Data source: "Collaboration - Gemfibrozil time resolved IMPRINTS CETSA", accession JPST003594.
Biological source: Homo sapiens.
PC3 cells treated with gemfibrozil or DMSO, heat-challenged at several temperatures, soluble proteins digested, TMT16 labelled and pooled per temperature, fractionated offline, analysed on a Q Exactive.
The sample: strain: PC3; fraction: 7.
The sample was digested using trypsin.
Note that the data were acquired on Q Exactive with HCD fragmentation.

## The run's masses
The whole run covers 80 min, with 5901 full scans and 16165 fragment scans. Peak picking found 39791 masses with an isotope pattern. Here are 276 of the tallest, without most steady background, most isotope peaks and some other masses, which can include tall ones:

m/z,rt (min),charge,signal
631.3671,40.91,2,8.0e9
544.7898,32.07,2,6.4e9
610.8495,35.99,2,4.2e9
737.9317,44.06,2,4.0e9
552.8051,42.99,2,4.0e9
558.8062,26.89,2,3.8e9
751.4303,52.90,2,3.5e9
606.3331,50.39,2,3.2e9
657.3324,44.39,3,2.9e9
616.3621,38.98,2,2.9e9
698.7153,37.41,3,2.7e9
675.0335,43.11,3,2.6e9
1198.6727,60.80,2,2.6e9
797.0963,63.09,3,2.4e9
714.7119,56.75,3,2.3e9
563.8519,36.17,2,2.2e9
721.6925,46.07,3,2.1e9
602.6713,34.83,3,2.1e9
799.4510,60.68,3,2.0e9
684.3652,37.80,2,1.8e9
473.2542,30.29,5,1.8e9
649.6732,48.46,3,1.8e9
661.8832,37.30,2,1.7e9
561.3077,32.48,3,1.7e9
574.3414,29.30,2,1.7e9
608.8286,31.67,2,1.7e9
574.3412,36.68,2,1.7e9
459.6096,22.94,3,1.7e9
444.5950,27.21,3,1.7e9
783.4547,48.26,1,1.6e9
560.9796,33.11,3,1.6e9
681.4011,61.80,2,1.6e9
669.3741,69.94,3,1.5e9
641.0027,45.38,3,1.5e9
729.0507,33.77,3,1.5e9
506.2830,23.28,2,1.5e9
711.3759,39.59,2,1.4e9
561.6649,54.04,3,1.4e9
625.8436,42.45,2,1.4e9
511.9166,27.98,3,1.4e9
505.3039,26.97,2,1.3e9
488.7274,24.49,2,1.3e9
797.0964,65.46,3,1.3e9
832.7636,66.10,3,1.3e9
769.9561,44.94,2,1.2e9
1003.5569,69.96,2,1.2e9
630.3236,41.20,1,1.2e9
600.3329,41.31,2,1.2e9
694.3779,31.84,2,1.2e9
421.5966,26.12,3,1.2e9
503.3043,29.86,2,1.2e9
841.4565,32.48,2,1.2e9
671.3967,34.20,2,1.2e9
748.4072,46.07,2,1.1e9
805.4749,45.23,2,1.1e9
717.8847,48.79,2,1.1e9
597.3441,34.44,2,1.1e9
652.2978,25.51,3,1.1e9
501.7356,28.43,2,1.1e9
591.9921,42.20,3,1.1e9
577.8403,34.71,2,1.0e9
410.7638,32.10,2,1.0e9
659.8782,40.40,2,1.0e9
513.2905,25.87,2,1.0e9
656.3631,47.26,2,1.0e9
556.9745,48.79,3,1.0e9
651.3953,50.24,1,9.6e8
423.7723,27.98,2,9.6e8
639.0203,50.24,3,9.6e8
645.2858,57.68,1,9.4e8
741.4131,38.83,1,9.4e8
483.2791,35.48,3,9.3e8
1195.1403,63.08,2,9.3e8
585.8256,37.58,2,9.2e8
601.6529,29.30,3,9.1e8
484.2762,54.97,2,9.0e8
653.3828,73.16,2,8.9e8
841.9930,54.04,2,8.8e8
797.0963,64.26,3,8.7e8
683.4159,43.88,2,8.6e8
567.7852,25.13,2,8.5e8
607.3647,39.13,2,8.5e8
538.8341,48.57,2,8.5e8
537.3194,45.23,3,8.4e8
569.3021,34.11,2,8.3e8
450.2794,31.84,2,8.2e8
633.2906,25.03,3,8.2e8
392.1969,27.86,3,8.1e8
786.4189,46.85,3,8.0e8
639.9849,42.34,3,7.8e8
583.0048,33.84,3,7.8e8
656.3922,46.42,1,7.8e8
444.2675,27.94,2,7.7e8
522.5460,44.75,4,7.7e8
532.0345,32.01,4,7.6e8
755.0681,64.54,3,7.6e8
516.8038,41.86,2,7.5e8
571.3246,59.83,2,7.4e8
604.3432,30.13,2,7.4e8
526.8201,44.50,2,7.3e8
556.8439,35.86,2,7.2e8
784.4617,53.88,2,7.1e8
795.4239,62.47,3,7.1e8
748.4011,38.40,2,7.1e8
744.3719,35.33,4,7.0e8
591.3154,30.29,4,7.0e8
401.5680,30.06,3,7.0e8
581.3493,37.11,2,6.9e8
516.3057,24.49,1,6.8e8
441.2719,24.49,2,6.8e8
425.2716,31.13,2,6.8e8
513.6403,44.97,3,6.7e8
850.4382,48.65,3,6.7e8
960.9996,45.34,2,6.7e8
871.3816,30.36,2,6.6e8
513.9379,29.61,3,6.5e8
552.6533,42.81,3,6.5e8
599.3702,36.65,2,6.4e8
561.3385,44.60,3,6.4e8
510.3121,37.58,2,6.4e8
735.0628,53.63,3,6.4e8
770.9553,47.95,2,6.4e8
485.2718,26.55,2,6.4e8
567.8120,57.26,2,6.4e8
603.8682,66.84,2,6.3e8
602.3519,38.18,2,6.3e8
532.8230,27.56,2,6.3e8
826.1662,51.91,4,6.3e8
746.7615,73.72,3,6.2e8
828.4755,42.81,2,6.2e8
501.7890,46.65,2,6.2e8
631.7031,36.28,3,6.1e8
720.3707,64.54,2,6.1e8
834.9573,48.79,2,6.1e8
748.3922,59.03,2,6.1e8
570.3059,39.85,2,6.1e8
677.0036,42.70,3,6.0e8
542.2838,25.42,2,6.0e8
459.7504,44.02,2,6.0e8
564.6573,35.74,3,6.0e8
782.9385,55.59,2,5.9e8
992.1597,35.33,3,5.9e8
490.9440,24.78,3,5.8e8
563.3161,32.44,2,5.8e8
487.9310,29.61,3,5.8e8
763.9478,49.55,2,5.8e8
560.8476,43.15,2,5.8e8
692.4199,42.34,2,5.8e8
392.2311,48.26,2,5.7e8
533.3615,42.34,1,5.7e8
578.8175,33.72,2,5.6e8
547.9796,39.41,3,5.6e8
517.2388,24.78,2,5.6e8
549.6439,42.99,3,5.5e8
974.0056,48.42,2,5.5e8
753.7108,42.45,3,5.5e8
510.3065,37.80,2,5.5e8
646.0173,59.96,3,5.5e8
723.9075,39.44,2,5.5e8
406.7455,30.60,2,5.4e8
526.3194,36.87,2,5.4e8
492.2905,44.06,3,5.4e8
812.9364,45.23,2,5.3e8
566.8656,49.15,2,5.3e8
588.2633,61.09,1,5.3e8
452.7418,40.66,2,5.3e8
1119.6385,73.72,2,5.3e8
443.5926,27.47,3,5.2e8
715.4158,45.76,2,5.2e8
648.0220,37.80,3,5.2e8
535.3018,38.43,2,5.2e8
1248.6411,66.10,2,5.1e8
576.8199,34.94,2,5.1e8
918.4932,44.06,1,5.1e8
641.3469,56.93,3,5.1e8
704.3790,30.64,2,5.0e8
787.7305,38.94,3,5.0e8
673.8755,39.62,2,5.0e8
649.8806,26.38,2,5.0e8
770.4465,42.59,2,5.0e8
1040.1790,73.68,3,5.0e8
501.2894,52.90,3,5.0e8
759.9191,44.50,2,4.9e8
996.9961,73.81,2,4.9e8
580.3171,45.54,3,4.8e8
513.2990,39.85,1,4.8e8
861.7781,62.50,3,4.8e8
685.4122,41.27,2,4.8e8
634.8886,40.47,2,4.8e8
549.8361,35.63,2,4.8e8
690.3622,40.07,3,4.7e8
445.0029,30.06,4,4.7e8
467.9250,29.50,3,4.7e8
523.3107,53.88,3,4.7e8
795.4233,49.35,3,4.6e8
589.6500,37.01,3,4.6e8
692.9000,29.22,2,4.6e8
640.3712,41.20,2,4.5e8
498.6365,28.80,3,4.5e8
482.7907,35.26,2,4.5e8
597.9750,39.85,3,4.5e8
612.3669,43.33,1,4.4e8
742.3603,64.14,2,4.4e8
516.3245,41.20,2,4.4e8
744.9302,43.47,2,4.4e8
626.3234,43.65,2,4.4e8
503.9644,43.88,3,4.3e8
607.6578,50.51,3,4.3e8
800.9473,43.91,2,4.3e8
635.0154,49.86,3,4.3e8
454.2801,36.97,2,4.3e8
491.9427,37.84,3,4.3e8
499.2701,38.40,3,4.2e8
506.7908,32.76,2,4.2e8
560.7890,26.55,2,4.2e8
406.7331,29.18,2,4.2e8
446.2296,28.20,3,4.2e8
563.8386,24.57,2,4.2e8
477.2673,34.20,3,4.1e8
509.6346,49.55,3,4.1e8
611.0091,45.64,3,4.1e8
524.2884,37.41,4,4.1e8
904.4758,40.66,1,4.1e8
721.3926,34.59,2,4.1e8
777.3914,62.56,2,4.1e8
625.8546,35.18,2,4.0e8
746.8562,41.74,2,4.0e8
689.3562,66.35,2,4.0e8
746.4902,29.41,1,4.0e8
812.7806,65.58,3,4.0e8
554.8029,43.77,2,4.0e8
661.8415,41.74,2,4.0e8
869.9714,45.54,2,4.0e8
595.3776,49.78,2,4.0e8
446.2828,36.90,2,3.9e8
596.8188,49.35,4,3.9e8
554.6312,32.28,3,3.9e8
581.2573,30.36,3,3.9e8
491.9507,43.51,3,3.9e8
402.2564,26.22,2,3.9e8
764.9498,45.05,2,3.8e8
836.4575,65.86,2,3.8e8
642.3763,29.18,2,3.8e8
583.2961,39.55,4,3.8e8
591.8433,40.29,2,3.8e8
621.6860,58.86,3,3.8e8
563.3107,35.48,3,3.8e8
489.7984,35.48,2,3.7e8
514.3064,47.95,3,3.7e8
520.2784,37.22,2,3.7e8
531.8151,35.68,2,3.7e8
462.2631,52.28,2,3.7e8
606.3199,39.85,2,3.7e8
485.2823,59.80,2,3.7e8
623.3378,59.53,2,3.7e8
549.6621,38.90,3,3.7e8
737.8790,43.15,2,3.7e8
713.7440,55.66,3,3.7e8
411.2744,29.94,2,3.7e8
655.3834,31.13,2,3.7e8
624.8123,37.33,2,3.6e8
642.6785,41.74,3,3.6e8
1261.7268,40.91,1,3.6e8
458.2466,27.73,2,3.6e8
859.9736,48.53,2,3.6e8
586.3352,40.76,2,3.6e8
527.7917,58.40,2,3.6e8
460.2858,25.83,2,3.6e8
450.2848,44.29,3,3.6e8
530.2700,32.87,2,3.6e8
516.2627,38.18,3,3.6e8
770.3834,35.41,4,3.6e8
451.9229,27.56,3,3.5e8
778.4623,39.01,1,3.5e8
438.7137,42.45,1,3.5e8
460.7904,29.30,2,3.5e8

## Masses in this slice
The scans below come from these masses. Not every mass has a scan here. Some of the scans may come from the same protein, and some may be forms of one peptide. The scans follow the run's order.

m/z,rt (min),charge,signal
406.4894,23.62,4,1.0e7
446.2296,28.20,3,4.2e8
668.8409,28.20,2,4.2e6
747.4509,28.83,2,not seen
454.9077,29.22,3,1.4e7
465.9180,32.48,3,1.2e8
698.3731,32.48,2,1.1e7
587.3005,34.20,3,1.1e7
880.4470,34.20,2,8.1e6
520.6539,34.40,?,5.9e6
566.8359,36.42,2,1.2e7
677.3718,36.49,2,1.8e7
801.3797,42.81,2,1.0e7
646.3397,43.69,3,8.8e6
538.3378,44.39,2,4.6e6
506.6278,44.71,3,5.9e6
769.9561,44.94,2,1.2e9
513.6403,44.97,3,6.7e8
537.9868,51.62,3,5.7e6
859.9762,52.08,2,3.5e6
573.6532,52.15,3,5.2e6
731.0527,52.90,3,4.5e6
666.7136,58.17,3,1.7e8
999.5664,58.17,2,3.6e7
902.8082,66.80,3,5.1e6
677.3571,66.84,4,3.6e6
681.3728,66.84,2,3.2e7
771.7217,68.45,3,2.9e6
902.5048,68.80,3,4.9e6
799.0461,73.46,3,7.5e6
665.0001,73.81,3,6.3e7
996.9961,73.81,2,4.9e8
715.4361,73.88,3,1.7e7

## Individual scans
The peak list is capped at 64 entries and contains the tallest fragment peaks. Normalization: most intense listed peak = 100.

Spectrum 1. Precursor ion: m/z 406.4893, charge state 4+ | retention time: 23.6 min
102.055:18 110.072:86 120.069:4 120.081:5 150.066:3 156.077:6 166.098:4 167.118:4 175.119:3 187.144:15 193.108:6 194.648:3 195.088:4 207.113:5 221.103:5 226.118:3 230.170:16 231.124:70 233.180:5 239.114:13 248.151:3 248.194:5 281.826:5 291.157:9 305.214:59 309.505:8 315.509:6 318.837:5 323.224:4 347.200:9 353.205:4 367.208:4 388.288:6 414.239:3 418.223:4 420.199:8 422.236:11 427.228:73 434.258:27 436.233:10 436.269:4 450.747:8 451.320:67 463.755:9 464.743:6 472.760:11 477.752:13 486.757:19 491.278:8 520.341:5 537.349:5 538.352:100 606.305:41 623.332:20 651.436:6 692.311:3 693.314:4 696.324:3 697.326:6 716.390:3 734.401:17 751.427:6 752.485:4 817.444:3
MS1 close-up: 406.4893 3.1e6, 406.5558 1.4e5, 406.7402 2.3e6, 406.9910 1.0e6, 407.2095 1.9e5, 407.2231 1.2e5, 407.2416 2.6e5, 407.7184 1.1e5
Identified fragments:
102.055 → a1
110.072 → immonium H
221.103 → int HT-H2O
239.114 → int HT
291.157 → b5^3+
305.214 → tag ion
427.228 → b5-H2O^2+
436.233 → b5^2+
436.269 → y5-H2O^2+
451.320 → y1
477.752 → b6-H2O^2+
486.757 → b6^2+
520.341 → y2-H2O
538.352 → y2
651.436 → y3
716.390 → b4-H2O
734.401 → b4
752.485 → y4
Ranked matches:
1. EGDK[+304.2071]HTLSK[+304.2071] (0.99)

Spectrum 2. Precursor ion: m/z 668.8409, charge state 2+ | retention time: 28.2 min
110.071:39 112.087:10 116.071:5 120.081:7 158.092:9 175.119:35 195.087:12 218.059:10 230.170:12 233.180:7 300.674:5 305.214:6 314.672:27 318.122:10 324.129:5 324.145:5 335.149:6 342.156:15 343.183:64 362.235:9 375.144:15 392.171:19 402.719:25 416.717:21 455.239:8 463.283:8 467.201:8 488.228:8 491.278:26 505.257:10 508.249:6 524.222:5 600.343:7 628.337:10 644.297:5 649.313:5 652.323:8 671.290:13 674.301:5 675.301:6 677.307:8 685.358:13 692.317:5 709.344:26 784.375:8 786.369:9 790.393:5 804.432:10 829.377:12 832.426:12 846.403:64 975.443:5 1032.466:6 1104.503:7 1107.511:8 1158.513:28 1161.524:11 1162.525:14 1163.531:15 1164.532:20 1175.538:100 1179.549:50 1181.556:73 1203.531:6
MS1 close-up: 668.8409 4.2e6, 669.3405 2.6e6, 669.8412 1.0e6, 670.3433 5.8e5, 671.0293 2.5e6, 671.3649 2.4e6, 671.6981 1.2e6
Identified fragments:
110.071 → immonium H
112.087 → immonium R-NH3
120.081 → immonium F
158.092 → y1-NH3
175.119 → y1
195.087 → int HG
218.059 → int GC[+57.0215]
305.214 → tag ion
318.122 → y2-NH3
324.129 → int EHG
335.149 → y2
342.156 → int HGF
343.183 → b4^2+
362.235 → b1
375.144 → y3-NH3
392.171 → y3
416.717 → b5^2+
455.239 → int HGFI
463.283 → a2
488.228 → y8^2+
491.278 → b2
505.257 → y4
600.343 → a3
628.337 → b3
652.323 → y5
685.358 → b4
692.317 → y6-NH3
709.344 → y6
804.432 → a5
829.377 → y7-NH3
832.426 → b5
846.403 → y7
975.443 → y8
Ranked matches:
1. [+304.2071]-GEHGFIGC[+57.0215]R (0.99)

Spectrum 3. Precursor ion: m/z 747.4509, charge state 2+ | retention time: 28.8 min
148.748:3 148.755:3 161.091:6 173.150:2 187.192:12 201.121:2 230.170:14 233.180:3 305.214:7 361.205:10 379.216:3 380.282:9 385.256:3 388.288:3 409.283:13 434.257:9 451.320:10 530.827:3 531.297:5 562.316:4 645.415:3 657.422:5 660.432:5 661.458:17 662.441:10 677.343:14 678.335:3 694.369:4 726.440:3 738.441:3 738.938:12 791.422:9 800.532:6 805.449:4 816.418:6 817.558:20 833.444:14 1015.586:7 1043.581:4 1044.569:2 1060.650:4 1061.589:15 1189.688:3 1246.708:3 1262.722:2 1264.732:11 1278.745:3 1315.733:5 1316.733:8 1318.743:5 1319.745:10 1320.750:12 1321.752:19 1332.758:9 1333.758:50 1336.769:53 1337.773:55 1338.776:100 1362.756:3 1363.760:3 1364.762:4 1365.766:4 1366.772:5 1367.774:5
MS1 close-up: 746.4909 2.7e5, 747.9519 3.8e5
Identified fragments:
305.214 → tag ion
409.283 → y4^2+
434.257 → b1
451.320 → y1
530.827 → y6^2+
562.316 → b2
661.458 → y3
677.343 → b3
738.441 → precursor-H2O^2+
738.938 → precursor-NH3^2+
800.532 → y4-NH3
805.449 → a4
816.418 → b4-NH3
817.558 → y4
833.444 → b4
1015.586 → a6
1043.581 → b6
1060.650 → y6
Ranked matches:
1. [+304.2071]-EQDRPLK[+304.2071] (0.90)

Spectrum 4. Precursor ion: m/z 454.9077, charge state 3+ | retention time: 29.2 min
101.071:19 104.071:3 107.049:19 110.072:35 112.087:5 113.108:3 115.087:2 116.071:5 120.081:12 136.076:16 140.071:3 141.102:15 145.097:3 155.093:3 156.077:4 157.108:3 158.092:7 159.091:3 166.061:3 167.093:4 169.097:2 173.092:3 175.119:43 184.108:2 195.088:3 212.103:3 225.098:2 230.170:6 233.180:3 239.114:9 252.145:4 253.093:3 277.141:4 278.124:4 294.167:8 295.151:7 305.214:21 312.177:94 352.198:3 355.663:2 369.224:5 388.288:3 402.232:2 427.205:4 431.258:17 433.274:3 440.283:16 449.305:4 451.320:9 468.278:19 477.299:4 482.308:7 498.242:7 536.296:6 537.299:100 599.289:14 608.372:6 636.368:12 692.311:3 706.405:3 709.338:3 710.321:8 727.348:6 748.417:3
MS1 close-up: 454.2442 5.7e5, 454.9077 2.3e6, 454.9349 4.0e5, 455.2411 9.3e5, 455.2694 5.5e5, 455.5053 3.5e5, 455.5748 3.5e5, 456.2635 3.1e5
Identified fragments:
101.071 → immonium Q
110.072 → immonium H
112.087 → immonium R-NH3
136.076 → immonium Y
141.102 → int S[-18.0106]V-CO
145.097 → int TA-CO
157.108 → y1-H2O
158.092 → y1-NH3
169.097 → int S[-18.0106]V
173.092 → int TA
175.119 → y1
225.098 → int DH-CO
253.093 → int DH
294.167 → y2-H2O
295.151 → y2-NH3
305.214 → tag ion
312.177 → y2
355.663 → y6-NH3^2+
427.205 → y3
440.283 → a1
468.278 → b1
498.242 → y4
537.299 → b2
599.289 → y5
608.372 → a3
636.368 → b3
709.338 → y6-H2O
710.321 → y6-NH3
727.348 → y6
Ranked matches:
1. [+304.2071]-YS[-18.0106]VQTADHR (0.90)

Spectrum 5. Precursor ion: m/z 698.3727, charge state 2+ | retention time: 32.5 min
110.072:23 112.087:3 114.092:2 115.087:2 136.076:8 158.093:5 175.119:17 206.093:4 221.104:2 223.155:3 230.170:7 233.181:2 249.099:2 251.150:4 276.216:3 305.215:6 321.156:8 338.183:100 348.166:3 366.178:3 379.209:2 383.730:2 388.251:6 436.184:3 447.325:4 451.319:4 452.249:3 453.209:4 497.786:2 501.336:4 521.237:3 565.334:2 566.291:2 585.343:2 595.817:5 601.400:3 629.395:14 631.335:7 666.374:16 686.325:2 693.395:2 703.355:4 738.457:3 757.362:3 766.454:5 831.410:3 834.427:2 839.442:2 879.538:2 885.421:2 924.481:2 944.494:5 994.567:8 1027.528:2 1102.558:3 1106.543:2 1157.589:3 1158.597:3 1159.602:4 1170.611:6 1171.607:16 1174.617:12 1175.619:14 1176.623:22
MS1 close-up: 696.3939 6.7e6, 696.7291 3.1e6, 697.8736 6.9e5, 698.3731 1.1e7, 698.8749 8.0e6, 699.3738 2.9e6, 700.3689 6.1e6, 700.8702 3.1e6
Identified fragments:
110.072 → immonium H
112.087 → immonium R-NH3
136.076 → immonium Y
158.093 → y1-NH3
175.119 → y1
223.155 → int HI-CO
251.150 → int HI
305.215 → tag ion
321.156 → y2-NH3
338.183 → y2
366.178 → int HID
379.209 → int LQH
436.184 → y3-NH3
452.249 → b1
453.209 → y3
501.336 → b2-CH4SO
565.334 → b2
566.291 → y4
629.395 → b3-CH4SO
666.374 → precursor-CH4SO^2+
686.325 → y5-NH3
693.395 → b3
703.355 → y5
766.454 → b4-CH4SO
831.410 → y6
879.538 → b5-CH4SO
944.494 → y7
994.567 → b6-CH4SO
Ranked matches:
1. [+304.2071]-M[+15.9949]LQHIDYR (0.99)

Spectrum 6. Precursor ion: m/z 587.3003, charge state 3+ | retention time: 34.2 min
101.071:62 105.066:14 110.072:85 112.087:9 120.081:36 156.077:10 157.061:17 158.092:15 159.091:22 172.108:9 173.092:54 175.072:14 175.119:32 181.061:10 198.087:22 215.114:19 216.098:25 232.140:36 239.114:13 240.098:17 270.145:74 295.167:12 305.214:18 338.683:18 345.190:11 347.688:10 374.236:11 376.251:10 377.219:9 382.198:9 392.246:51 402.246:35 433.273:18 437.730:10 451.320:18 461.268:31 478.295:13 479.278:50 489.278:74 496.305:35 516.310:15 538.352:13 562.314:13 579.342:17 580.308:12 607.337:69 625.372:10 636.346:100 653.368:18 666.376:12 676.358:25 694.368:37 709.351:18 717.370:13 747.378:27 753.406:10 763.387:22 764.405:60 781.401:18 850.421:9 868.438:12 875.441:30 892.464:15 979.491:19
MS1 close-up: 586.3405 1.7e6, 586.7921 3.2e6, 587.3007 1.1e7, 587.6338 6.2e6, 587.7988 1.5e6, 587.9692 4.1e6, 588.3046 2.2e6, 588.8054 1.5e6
Identified fragments:
101.071 → immonium Q
112.087 → immonium R-NH3
120.081 → immonium F
157.061 → int SS-H2O
158.092 → y1-NH3
175.072 → int SS
175.119 → y1
198.087 → int SQ-H2O
215.114 → y2-NH3
216.098 → int SQ
232.140 → y2
305.214 → tag ion
392.246 → b1
402.246 → y4
437.730 → y8-H2O^2+
461.268 → b2-H2O
479.278 → b2
489.278 → y5
579.342 → a3
607.337 → b3
636.346 → y6
666.376 → a4
676.358 → b4-H2O
694.368 → b4
747.378 → y7-NH3
753.406 → a5
763.387 → b5-H2O
764.405 → y7
781.401 → b5
850.421 → b6-H2O
868.438 → b6
875.441 → y8-NH3
892.464 → y8
979.491 → y9
Ranked matches:
1. [+304.2071]-SSQSSSQQFSGIGR (0.99)

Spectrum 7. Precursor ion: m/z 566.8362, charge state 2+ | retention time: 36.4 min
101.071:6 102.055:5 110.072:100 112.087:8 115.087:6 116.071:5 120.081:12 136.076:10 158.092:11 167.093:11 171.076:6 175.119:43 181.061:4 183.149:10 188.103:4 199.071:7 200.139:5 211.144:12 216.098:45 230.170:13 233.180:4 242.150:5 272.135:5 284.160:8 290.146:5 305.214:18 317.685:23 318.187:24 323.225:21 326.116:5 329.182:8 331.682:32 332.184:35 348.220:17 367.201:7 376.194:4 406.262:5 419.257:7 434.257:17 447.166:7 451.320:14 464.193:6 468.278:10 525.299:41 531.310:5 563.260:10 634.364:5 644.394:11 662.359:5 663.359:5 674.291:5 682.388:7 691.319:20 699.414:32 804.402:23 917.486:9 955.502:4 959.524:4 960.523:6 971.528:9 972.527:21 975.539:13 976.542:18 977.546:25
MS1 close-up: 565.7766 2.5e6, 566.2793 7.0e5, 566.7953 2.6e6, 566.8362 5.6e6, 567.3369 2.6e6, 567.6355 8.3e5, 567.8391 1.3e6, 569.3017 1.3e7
Identified fragments:
102.055 → immonium E
112.087 → immonium R-NH3
158.092 → y1-NH3
175.119 → y1
272.135 → y2-NH3
305.214 → tag ion
376.194 → y3
406.262 → a1
434.257 → b1
531.310 → b2
644.394 → b3
682.388 → y6-NH3
699.414 → y6
Ranked matches:
1. [+304.2071]-EPILSNR (0.95)

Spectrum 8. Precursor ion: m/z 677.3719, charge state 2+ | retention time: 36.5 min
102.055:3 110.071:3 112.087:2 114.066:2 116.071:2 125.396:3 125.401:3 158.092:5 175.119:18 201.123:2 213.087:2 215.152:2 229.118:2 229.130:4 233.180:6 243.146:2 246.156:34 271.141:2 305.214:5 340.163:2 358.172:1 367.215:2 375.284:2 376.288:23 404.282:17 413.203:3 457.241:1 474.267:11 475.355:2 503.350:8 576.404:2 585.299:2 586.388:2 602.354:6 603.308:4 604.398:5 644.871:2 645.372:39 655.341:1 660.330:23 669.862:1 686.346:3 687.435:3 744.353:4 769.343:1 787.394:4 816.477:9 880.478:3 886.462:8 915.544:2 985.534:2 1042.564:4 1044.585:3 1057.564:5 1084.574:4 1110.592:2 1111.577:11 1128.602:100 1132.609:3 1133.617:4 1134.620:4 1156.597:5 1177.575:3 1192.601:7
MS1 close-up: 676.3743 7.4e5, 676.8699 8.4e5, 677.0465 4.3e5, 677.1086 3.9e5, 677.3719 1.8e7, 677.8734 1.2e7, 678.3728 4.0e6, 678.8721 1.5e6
Identified fragments:
102.055 → immonium E
112.087 → immonium R-NH3
158.092 → y1-NH3
175.119 → y1
229.130 → y2-NH3
246.156 → y2
305.214 → tag ion
358.172 → y3-NH3
376.288 → a1
404.282 → b1
457.241 → y4-NH3
474.267 → y4
475.355 → a2
503.350 → b2
576.404 → a3
585.299 → y5-H2O
586.388 → b3-H2O
603.308 → y5
604.398 → b3
645.372 → precursor-CH4SO^2+
686.346 → y6-CH4SO
687.435 → b4-CH4SO
787.394 → y7-CH4SO
816.477 → b5-CH4SO
880.478 → b5
886.462 → y8-CH4SO
915.544 → b6-CH4SO
1044.585 → b7-CH4SO
Ranked matches:
1. [+304.2071]-VVTM[+15.9949]EVEAR (0.99)

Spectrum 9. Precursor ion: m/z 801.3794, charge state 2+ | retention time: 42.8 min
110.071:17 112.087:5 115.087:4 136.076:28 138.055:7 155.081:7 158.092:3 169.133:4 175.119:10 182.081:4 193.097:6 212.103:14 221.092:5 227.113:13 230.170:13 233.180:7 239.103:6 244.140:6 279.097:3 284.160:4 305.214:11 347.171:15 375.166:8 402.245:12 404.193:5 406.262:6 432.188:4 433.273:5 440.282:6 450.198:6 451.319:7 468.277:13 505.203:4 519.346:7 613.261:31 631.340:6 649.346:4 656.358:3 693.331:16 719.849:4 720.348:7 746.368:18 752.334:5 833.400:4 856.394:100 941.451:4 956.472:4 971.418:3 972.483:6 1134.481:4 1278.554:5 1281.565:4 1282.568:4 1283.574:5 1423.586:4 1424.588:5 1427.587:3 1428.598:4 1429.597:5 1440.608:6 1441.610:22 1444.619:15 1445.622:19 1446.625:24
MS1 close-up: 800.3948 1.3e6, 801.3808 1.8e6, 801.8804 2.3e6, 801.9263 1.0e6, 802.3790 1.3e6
Identified fragments:
112.087 → immonium R-NH3
136.076 → immonium Y
182.081 → y1
212.103 → int PGG
221.092 → y2-H2O
239.103 → y2
305.214 → tag ion
375.166 → int PGGY
432.188 → int PGGYG
440.282 → a1
468.277 → b1
613.261 → y6
631.340 → b2
746.368 → b3
752.334 → y7-NH3
833.400 → b4
856.394 → y8
971.418 → y9
1134.481 → y10
Ranked matches:
1. [+304.2071]-YYDSRPGGYGY (0.99)

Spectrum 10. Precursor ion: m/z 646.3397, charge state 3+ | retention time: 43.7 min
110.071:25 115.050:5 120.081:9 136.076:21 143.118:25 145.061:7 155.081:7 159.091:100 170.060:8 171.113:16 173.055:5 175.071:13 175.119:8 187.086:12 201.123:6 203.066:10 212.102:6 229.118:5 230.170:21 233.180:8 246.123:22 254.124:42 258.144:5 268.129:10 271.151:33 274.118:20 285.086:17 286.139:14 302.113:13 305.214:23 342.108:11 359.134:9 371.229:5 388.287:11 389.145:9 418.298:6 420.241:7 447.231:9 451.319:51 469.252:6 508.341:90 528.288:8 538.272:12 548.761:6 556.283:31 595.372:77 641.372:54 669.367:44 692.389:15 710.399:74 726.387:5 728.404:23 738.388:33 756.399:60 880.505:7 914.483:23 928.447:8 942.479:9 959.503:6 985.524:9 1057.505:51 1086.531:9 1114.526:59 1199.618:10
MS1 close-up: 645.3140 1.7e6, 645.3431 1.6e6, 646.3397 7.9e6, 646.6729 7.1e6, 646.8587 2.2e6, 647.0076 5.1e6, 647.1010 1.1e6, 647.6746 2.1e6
Identified fragments:
143.118 → int GL-CO
145.061 → int SG
159.091 → immonium W
171.113 → int GL
173.055 → int DG
175.071 → int DS-CO
201.123 → int SI
203.066 → int DS
229.118 → int LD
246.123 → int SW-CO
254.124 → b2-NH3
268.129 → int PTS-H2O
271.151 → b2
274.118 → int SW
286.139 → int PTS
302.113 → int WD
305.214 → tag ion
359.134 → int WDG
389.145 → int SWD
451.319 → y1
469.252 → b4
508.341 → y2
528.288 → a5
538.272 → b5-H2O
548.761 → b10-H2O^2+
556.283 → b5
595.372 → y3
641.372 → a6
669.367 → b6
692.389 → y4-H2O
710.399 → y4
728.404 → a7
738.388 → b7-H2O
756.399 → b7
880.505 → y6
914.483 → a8
942.479 → b8
1057.505 → b9
1086.531 → a10
1114.526 → b10
Ranked matches:
1. NRPTSISWDGLDSGK[+304.2071] (0.99)

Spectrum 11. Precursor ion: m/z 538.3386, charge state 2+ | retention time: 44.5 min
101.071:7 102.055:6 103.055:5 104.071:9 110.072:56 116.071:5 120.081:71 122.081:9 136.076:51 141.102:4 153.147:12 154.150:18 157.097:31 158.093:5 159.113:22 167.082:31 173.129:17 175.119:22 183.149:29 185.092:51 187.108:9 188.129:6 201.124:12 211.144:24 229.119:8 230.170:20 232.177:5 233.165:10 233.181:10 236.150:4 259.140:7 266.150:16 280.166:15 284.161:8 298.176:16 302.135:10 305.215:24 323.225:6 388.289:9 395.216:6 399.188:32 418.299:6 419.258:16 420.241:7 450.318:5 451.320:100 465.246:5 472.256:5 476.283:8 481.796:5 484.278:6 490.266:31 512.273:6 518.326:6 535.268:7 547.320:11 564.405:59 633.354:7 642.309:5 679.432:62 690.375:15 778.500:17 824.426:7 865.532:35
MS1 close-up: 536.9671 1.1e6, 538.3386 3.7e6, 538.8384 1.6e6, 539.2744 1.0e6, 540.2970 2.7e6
Identified fragments:
183.149 → a2
211.144 → b2
266.150 → int PSV-H2O
280.166 → b3-H2O
284.161 → int PSV
298.176 → b3
302.135 → int SVD
305.215 → tag ion
399.188 → int PSVD
451.320 → y1
481.796 → y6^2+
484.278 → a5
512.273 → b5
564.405 → y2
679.432 → y3
778.500 → y4
865.532 → y5
Ranked matches:
1. LPSVDLK[+304.2071] (0.99)

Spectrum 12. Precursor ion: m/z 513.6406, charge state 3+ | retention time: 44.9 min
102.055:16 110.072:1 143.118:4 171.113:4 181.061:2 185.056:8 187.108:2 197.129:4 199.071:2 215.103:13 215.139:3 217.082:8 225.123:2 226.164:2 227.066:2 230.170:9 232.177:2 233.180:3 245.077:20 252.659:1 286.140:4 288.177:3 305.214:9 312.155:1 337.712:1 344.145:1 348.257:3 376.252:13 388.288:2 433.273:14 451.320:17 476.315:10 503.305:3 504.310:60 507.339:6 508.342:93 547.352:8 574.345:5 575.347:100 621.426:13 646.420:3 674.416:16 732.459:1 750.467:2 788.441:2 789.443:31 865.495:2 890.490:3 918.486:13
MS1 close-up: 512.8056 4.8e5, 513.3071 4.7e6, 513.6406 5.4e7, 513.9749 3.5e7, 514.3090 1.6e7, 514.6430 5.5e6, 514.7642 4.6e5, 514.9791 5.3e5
Identified fragments:
102.055 → immonium E
143.118 → int AV-CO
171.113 → int AV
187.108 → int VD-CO
215.103 → int VD
217.082 → int DE-CO
226.164 → y1^2+
227.066 → int DE-H2O
245.077 → int DE
286.140 → int AVD
305.214 → tag ion
344.145 → int VDE
348.257 → a1
376.252 → b1
433.273 → b2
451.320 → y1
476.315 → a3
504.310 → b3
508.342 → y2
547.352 → a4
575.347 → b4
621.426 → y3
646.420 → a5
674.416 → b5
732.459 → y4-H2O
750.467 → y4
789.443 → b6
865.495 → y5
890.490 → a7
918.486 → b7
Ranked matches:
1. [+304.2071]-AGAAVDELGK[+304.2071] (0.99)

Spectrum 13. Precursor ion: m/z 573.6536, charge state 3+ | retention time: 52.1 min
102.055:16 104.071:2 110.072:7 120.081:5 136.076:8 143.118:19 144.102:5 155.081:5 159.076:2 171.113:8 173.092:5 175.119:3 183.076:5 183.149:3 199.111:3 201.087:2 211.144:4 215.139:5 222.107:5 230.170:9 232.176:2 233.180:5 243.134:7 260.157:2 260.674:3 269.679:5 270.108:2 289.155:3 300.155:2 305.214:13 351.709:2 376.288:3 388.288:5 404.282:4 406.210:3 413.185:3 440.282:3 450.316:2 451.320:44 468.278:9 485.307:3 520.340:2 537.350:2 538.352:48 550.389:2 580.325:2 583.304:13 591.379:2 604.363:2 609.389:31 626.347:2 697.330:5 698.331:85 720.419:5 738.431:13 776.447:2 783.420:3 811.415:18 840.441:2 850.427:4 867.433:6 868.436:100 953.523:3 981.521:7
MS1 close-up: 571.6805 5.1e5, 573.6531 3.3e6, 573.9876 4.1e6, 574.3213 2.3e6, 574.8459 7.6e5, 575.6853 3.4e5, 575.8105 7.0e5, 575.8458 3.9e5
Identified fragments:
102.055 → immonium E
136.076 → immonium Y
143.118 → int LG-CO
159.076 → int AS
171.113 → int LG
173.092 → int EA-CO
183.076 → int EA-H2O
201.087 → int EA
215.139 → int LE-CO
243.134 → int LE
260.674 → y2-H2O^2+
269.679 → y2^2+
300.155 → int GLE
305.214 → tag ion
440.282 → a1
451.320 → y1
468.278 → b1
520.340 → y2-H2O
538.352 → y2
583.304 → b2
591.379 → y3-H2O
609.389 → y3
626.347 → y9^2+
698.331 → b3
720.419 → y4-H2O
738.431 → y4
783.420 → a4
811.415 → b4
840.441 → a5
850.427 → b5-H2O
868.436 → b5
953.523 → a6
981.521 → b6
Ranked matches:
1. [+304.2071]-YDDLGLEASK[+304.2071] (0.99)

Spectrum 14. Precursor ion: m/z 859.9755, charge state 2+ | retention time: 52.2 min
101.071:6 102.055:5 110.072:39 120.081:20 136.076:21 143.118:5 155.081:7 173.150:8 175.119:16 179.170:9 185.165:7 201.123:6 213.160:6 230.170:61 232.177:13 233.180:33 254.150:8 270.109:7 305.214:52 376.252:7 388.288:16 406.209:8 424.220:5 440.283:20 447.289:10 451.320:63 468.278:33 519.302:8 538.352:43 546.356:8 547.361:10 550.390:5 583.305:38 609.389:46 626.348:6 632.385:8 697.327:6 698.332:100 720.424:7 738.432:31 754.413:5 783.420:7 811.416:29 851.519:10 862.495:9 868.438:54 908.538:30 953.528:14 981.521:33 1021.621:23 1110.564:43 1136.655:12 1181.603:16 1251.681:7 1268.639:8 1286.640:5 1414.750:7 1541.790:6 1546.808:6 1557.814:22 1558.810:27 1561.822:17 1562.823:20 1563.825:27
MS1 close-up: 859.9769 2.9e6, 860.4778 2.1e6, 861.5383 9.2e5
Same neutral mass as scan 13, in a different charge state and at about the same time. Shared peaks include scan 13's b4, b5, b6, y1, y2, y3, y4 and y9^2+.
Identified fragments:
102.055 → immonium E
136.076 → immonium Y
305.214 → tag ion
440.283 → a1
451.320 → y1
468.278 → b1
538.352 → y2
583.305 → b2
609.389 → y3
626.348 → y9^2+
698.332 → b3
720.424 → y4-H2O
738.432 → y4
783.420 → a4
811.416 → b4
851.519 → y5
868.438 → b5
908.538 → y6
953.528 → a6
981.521 → b6
1021.621 → y7
1110.564 → b7
1136.655 → y8
1181.603 → b8
1251.681 → y9
1268.639 → b9
Ranked matches:
1. [+304.2071]-YDDLGLEASK[+304.2071] (0.99)

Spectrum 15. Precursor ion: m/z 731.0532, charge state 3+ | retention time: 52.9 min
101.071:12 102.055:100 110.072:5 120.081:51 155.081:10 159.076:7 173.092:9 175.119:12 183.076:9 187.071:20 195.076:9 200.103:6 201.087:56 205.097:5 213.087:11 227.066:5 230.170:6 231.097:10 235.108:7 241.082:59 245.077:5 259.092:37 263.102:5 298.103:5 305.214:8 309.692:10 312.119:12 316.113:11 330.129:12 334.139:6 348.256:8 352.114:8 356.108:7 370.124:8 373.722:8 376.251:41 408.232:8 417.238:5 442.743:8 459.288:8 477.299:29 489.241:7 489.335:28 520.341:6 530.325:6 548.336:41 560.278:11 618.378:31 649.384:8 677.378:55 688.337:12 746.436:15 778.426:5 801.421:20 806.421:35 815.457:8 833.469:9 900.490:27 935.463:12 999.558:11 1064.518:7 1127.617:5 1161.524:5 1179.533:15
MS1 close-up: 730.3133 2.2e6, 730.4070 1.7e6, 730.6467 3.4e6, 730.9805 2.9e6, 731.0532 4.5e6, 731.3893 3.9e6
Identified fragments:
101.071 → immonium Q
102.055 → immonium E
175.119 → y1
305.214 → tag ion
348.256 → a1
376.251 → b1
489.241 → y4
489.335 → b2
560.278 → y5
618.378 → b3
688.337 → y6
746.436 → b4
801.421 → y7
815.457 → b5-H2O
833.469 → b5
900.490 → y8
999.558 → y9
1127.617 → y10
Ranked matches:
1. [+304.2071]-ALEQSC[+57.0215]AQVVLQAANER (0.99)

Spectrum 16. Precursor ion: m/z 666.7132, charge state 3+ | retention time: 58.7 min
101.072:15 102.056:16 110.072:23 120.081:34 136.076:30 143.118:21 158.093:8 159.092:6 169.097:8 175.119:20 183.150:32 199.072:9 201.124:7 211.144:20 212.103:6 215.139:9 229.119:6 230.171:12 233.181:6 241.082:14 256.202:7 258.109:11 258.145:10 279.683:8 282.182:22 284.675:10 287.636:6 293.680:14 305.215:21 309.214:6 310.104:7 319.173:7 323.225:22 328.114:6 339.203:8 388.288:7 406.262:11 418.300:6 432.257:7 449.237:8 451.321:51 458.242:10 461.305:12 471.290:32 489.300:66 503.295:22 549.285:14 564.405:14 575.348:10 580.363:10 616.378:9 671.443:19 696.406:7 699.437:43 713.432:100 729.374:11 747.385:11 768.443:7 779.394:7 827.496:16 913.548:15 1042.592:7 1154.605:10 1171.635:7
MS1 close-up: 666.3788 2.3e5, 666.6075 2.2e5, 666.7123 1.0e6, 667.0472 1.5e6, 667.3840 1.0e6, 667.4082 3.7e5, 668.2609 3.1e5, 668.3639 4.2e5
Identified fragments:
101.072 → immonium Q
102.056 → immonium E
158.093 → y1-NH3
175.119 → y1
258.145 → int LSG
282.182 → int PIA
305.215 → tag ion
319.173 → y3
339.203 → int PIQ
432.257 → y4
461.305 → a2
471.290 → b2-H2O
489.300 → b2
503.295 → y5
616.378 → y6
671.443 → a4
696.406 → y7-NH3
699.437 → b4
713.432 → y7
827.496 → b5
913.548 → y9
1042.592 → y10
1154.605 → b8-H2O
1171.635 → y11
Ranked matches:
1. [+304.2071]-PSPIQEESIPIALSGR (0.99)

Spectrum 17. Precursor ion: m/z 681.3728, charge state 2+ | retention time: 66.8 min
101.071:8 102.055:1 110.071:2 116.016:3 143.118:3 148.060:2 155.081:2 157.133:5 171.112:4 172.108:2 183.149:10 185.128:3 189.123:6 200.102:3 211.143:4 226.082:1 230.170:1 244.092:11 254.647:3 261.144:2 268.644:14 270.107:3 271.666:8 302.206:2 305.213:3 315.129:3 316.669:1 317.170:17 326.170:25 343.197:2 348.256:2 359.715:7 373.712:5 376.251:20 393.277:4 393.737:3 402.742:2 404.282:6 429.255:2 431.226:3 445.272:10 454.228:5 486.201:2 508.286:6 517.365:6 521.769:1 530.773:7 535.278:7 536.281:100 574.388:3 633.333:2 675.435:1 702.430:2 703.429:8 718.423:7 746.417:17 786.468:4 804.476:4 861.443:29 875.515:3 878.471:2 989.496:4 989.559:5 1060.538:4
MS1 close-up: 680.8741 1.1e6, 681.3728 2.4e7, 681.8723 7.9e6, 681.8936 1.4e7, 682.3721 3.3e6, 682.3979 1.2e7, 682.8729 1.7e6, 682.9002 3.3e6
Identified fragments:
101.071 → immonium Q
157.133 → int AI-CO
171.112 → y2-H2O
172.108 → int QA-CO
183.149 → int PL-CO
185.128 → int AI
189.123 → y2
200.102 → int QA
211.143 → int PL
244.092 → int DQ
302.206 → y3
305.213 → tag ion
315.129 → int DQA
326.170 → int PLD
348.256 → a1
376.251 → b1
454.228 → int PLDQ
486.201 → int C[+57.0215]PLD
508.286 → a2
536.281 → b2
633.333 → b3
718.423 → a4
746.417 → b4
861.443 → b5
989.496 → b6
1060.538 → b7
Ranked matches:
1. [+304.2071]-AC[+57.0215]PLDQAIGL (0.99)

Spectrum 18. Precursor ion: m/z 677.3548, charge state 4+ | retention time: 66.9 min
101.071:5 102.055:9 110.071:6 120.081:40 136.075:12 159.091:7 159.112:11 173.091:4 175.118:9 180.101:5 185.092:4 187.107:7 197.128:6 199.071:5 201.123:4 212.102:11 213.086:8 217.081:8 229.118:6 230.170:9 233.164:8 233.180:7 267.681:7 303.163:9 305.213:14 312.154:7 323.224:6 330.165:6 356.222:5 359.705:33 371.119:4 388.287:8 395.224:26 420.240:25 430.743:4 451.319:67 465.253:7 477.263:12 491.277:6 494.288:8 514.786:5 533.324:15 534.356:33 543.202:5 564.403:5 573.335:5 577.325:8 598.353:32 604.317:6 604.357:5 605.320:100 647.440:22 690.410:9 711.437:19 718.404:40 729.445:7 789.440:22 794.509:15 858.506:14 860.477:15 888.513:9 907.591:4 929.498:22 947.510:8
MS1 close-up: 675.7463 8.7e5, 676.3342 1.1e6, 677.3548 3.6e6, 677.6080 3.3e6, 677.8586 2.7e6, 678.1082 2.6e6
Identified fragments:
101.071 → immonium Q
102.055 → immonium E
120.081 → immonium F
159.112 → int SV-CO
173.091 → int TA
187.107 → int SV
199.071 → int SE-H2O
201.123 → int VE-CO
217.081 → int SE
229.118 → int VE
305.213 → tag ion
312.154 → int VET-H2O
330.165 → int VET
356.222 → y3^2+
420.240 → b1
451.319 → y1
477.263 → b2
534.356 → y2-CH4SO
577.325 → a3
598.353 → y2
605.320 → b3
647.440 → y3-CH4SO
690.410 → a4
711.437 → y3
718.404 → b4
789.440 → b5
794.509 → y4-CH4SO
858.506 → y4
860.477 → b6
907.591 → y5-CH4SO
929.498 → b7-H2O
947.510 → b7
Ranked matches:
1. [+304.2071]-N[+0.9840]GQLAASVETAGDSELFLM[+15.9949]K[+304.2071] (0.90)

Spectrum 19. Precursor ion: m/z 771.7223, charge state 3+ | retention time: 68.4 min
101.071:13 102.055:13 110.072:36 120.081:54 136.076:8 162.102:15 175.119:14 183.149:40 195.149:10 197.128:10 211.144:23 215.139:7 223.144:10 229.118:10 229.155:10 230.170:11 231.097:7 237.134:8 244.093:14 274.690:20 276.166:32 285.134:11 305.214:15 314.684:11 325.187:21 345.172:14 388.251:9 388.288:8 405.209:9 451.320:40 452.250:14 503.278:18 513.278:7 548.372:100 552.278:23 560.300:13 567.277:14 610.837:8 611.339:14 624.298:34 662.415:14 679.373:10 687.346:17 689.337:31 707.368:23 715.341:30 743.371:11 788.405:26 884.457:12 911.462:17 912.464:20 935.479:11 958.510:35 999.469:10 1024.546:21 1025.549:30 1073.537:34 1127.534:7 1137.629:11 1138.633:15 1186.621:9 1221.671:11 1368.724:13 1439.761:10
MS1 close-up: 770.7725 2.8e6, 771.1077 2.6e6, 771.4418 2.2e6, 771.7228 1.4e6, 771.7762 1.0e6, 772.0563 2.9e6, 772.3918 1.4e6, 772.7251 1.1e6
Identified fragments:
101.071 → immonium Q
102.055 → immonium E
110.072 → immonium H
120.081 → immonium F
175.119 → y1
276.166 → y2
305.214 → tag ion
345.172 → y5^2+
405.209 → y3
452.250 → b1
503.278 → b2-CH4SO
552.278 → y4
560.300 → b3-CH4SO
567.277 → b2
624.298 → b3
689.337 → y5
707.368 → b4-CH4SO
788.405 → y6
884.457 → b5
935.479 → b6-CH4SO
958.510 → y8
999.469 → b6
1073.537 → y9
1127.534 → b7
1186.621 → y10
Ranked matches:
1. [+304.2071]-M[+15.9949]N[+0.9840]GFIDQIDGIVHFETR (0.99)

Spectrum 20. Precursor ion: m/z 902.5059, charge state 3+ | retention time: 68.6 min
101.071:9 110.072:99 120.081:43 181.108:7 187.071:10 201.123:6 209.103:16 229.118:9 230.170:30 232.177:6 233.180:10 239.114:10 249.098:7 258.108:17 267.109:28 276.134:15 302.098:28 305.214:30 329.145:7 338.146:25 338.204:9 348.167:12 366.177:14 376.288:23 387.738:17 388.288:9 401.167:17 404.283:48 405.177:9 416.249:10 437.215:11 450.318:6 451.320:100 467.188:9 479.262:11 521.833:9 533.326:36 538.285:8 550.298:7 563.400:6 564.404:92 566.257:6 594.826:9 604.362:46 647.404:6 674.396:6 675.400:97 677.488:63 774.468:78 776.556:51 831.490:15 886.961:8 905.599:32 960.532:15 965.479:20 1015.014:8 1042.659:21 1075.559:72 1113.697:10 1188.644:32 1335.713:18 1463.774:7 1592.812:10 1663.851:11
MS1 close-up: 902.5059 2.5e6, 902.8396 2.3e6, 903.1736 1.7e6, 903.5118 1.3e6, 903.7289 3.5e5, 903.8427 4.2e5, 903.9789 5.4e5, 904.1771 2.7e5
Identified fragments:
101.071 → immonium Q
110.072 → immonium H
120.081 → immonium F
181.108 → int AH-CO
187.071 → int GE
201.123 → int DL-CO
209.103 → int AH
229.118 → int DL
239.114 → int HE-CO
249.098 → int HE-H2O
258.108 → int QE
267.109 → int HE
276.134 → int FQ
302.098 → int GED
305.214 → tag ion
329.145 → int QEA
338.146 → int EAH
348.167 → int HEV-H2O
366.177 → int HEV
376.288 → a1
401.167 → int VGED
404.283 → b1
405.177 → int FQE
437.215 → int AHEV
451.320 → y1
467.188 → int EAHE
479.262 → int HEVI
521.833 → y6^2+
533.326 → b2
564.404 → y2
604.362 → b3
647.404 → a4
675.400 → b4
677.488 → y3
774.468 → b5
776.556 → y4
831.490 → b6
905.599 → y5
960.532 → b7
965.479 → b15^2+
1015.014 → b16^2+
1042.659 → y6
1075.559 → b8
1113.697 → y7
1188.644 → b9
1335.713 → b10
1463.774 → b11
1592.812 → b12
1663.851 → b13
Ranked matches:
1. [+304.2071]-VEAAVGEDLFQEAHEVILK[+304.2071] (0.99)

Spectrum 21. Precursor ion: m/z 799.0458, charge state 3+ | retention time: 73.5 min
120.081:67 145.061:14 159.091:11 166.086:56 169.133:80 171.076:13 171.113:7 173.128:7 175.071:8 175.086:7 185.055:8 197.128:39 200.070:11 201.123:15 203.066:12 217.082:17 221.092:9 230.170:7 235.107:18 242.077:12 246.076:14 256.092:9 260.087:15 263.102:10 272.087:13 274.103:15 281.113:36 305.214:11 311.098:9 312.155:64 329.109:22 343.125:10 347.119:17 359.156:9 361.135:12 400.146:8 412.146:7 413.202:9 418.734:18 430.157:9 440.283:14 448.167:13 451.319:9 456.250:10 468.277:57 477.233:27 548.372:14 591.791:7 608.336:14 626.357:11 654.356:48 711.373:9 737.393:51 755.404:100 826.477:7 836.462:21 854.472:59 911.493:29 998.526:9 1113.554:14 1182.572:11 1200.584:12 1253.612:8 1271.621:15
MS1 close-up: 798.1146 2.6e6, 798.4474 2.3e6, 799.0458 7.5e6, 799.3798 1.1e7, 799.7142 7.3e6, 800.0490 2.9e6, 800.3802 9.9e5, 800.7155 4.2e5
Identified fragments:
120.081 → immonium F
145.061 → int GS
159.091 → immonium W
166.086 → y1
169.133 → int PV-CO
171.113 → int AV
173.128 → int TV-CO
175.071 → int SS
185.055 → int SD-H2O
197.128 → int PV
201.123 → int TV
203.066 → int SD
217.082 → int DT
242.077 → int GSD-H2O
256.092 → int DSA-H2O
260.087 → int GSD
263.102 → y2-H2O
274.103 → int DSA
281.113 → y2
305.214 → tag ion
312.155 → int PVD
347.119 → int GSDS
359.156 → int VGSD
361.135 → int SDSA
413.202 → int DTPV
440.283 → a1
468.277 → b1
477.233 → y4
626.357 → a2
654.356 → b2
737.393 → b3-H2O
755.404 → b3
826.477 → a4
836.462 → b4-H2O
854.472 → b4
911.493 → b5
998.526 → b6
1113.554 → b7
1182.572 → b8-H2O
1200.584 → b8
1253.612 → b9-H2O
1271.621 → b9
Ranked matches:
1. [+304.2071]-YWTVGSDSAVTSSGDTPVDF (0.99)

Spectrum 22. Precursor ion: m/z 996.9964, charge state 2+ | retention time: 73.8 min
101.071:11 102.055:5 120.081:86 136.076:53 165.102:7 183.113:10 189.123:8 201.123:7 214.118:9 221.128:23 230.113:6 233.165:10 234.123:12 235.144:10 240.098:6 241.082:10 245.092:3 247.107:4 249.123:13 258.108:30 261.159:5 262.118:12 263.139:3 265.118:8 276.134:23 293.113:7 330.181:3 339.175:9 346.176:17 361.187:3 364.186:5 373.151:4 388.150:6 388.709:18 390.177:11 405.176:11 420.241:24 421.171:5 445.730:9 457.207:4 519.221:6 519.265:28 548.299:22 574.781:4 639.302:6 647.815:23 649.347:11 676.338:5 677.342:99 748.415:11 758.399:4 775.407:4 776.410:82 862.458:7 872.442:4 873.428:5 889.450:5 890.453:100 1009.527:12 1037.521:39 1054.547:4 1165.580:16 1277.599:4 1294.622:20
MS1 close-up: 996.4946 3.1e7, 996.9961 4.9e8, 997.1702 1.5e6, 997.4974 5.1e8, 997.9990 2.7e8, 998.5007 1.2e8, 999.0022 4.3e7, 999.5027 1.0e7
Identified fragments:
101.071 → immonium Q
102.055 → immonium E
120.081 → immonium F
136.076 → immonium Y
183.113 → int VT-H2O
189.123 → y2
201.123 → int VT
214.118 → int VN
221.128 → int TF-CO
230.113 → int QE-CO
233.165 → int FL-CO
234.123 → int NF-CO
235.144 → int YV-CO
240.098 → int QE-H2O
249.123 → int TF
258.108 → int QE
261.159 → int FL
262.118 → int NF
263.139 → int YV
265.118 → int EY-CO
276.134 → int FQ
293.113 → int EY
346.176 → int YVT-H2O
361.187 → int VNF
364.186 → int YVT
390.177 → int NFQ
405.176 → int FQE
420.241 → b1
421.171 → int QEY
519.221 → int NFQE
548.299 → b2
649.347 → a3
677.342 → b3
748.415 → a4
758.399 → b4-H2O
776.410 → b4
862.458 → a5
872.442 → b5-H2O
873.428 → b5-NH3
890.453 → b5
1009.527 → a6
1037.521 → b6
1165.580 → b7
1277.599 → b8-NH3
1294.622 → b8
Ranked matches:
1. [+304.2071]-DQEVNFQEYVTFLG (0.99)

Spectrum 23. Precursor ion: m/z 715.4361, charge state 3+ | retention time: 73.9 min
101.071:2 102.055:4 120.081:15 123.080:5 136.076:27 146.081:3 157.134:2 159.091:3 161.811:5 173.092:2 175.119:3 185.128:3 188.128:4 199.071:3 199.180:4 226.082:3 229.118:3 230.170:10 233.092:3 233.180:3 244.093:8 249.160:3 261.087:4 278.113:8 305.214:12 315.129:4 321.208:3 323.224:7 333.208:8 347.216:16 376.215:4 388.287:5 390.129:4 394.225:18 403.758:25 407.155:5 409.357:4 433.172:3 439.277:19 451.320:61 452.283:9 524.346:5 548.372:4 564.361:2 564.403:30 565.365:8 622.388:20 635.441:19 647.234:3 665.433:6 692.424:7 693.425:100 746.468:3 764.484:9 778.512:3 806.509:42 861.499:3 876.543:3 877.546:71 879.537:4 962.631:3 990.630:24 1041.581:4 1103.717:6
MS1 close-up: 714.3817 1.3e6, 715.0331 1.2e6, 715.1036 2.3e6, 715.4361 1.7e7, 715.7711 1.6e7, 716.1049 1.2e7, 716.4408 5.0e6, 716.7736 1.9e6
Identified fragments:
102.055 → immonium E
120.081 → immonium F
136.076 → immonium Y
157.134 → int AL-CO
185.128 → int AL
226.082 → int NE-H2O
244.093 → int NE
278.113 → int YN
305.214 → tag ion
315.129 → int NEA
407.155 → int YNE
451.320 → y1
452.283 → b1
564.403 → y2
565.365 → b2
622.388 → b3
635.441 → y3
665.433 → a4
693.425 → b4
746.468 → y4-H2O
764.484 → y4
778.512 → a5
806.509 → b5
861.499 → y5-NH3
877.546 → b6
962.631 → a7
990.630 → b7
1041.581 → y6
1103.717 → b8
Ranked matches:
1. [+304.2071]-FLGALALIYNEALK[+304.2071] (0.99)

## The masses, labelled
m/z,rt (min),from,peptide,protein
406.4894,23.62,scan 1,EGDK[+304.2071]HTLSK[+304.2071],S100A6
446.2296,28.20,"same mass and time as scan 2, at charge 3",[+304.2071]-GEHGFIGC[+57.0215]R,FSCN1
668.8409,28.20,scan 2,[+304.2071]-GEHGFIGC[+57.0215]R,FSCN1
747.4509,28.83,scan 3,[+304.2071]-EQDRPLK[+304.2071],PEBP1
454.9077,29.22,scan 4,[+304.2071]-YS[-18.0106]VQTADHR,FSCN1
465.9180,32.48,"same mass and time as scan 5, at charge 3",[+304.2071]-M[+15.9949]LQHIDYR,SNRPB (or a close relative)
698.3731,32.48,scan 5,[+304.2071]-M[+15.9949]LQHIDYR,SNRPB (or a close relative)
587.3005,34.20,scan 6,[+304.2071]-SSQSSSQQFSGIGR,DDX17
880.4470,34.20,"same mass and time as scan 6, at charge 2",[+304.2071]-SSQSSSQQFSGIGR,DDX17
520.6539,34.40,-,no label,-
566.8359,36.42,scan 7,[+304.2071]-EPILSNR,PEBP1
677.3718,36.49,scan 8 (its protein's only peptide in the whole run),[+304.2071]-VVTM[+15.9949]EVEAR,CPNE1 (rests on one peptide)
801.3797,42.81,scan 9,[+304.2071]-YYDSRPGGYGY,RBM3
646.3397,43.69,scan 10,NRPTSISWDGLDSGK[+304.2071],PEBP1
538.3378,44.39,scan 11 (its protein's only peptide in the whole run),LPSVDLK[+304.2071],SLC20A1 (rests on one peptide)
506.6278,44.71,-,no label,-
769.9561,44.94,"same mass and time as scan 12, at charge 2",[+304.2071]-AGAAVDELGK[+304.2071],PEBP1
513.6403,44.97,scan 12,[+304.2071]-AGAAVDELGK[+304.2071],PEBP1
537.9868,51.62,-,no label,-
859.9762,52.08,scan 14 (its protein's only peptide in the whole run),[+304.2071]-YDDLGLEASK[+304.2071],LIMD1 (rests on one peptide)
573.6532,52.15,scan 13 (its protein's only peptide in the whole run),[+304.2071]-YDDLGLEASK[+304.2071],LIMD1 (rests on one peptide)
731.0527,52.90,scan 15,[+304.2071]-ALEQSC[+57.0215]AQVVLQAANER,FSCN1
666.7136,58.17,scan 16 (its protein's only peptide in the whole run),[+304.2071]-PSPIQEESIPIALSGR,DDX6 (rests on one peptide)
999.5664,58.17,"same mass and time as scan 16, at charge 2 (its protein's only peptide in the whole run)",[+304.2071]-PSPIQEESIPIALSGR,DDX6 (rests on one peptide)
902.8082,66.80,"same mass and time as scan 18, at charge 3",[+304.2071]-N[+0.9840]GQLAASVETAGDSELFLM[+15.9949]K[+304.2071],FSCN1
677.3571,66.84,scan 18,[+304.2071]-N[+0.9840]GQLAASVETAGDSELFLM[+15.9949]K[+304.2071],FSCN1
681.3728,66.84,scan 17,[+304.2071]-AC[+57.0215]PLDQAIGL,S100A6
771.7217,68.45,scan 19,[+304.2071]-M[+15.9949]N[+0.9840]GFIDQIDGIVHFETR,COPS4
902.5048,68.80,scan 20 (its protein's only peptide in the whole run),[+304.2071]-VEAAVGEDLFQEAHEVILK[+304.2071],GSTT1 (rests on one peptide)
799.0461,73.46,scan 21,[+304.2071]-YWTVGSDSAVTSSGDTPVDF,FSCN1
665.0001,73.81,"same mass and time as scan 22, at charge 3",[+304.2071]-DQEVNFQEYVTFLG,S100A6
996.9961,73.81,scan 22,[+304.2071]-DQEVNFQEYVTFLG,S100A6
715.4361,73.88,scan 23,[+304.2071]-FLGALALIYNEALK[+304.2071],S100A6

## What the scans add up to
- Scans 1, 17, 22 and 23: 4 peptides of Protein S100-A6 (S100A6, P06703). These scans cover residues 2-11, 23-31 and 65-89 of its 90 residues.
- Scans 2, 4, 15, 18 and 21: 5 peptides of Fascin (FSCN1, Q16658). These scans cover residues 186-194, 255-271, 360-379, 390-398 and 432-451 of its 493 residues.
- Scans 3, 7, 10 and 12: 4 peptides of Phosphatidylethanolamine-binding protein 1 (PEBP1, P30086). These scans cover residues 30-39, 48-62, 126-132 and 135-141 of its 187 residues.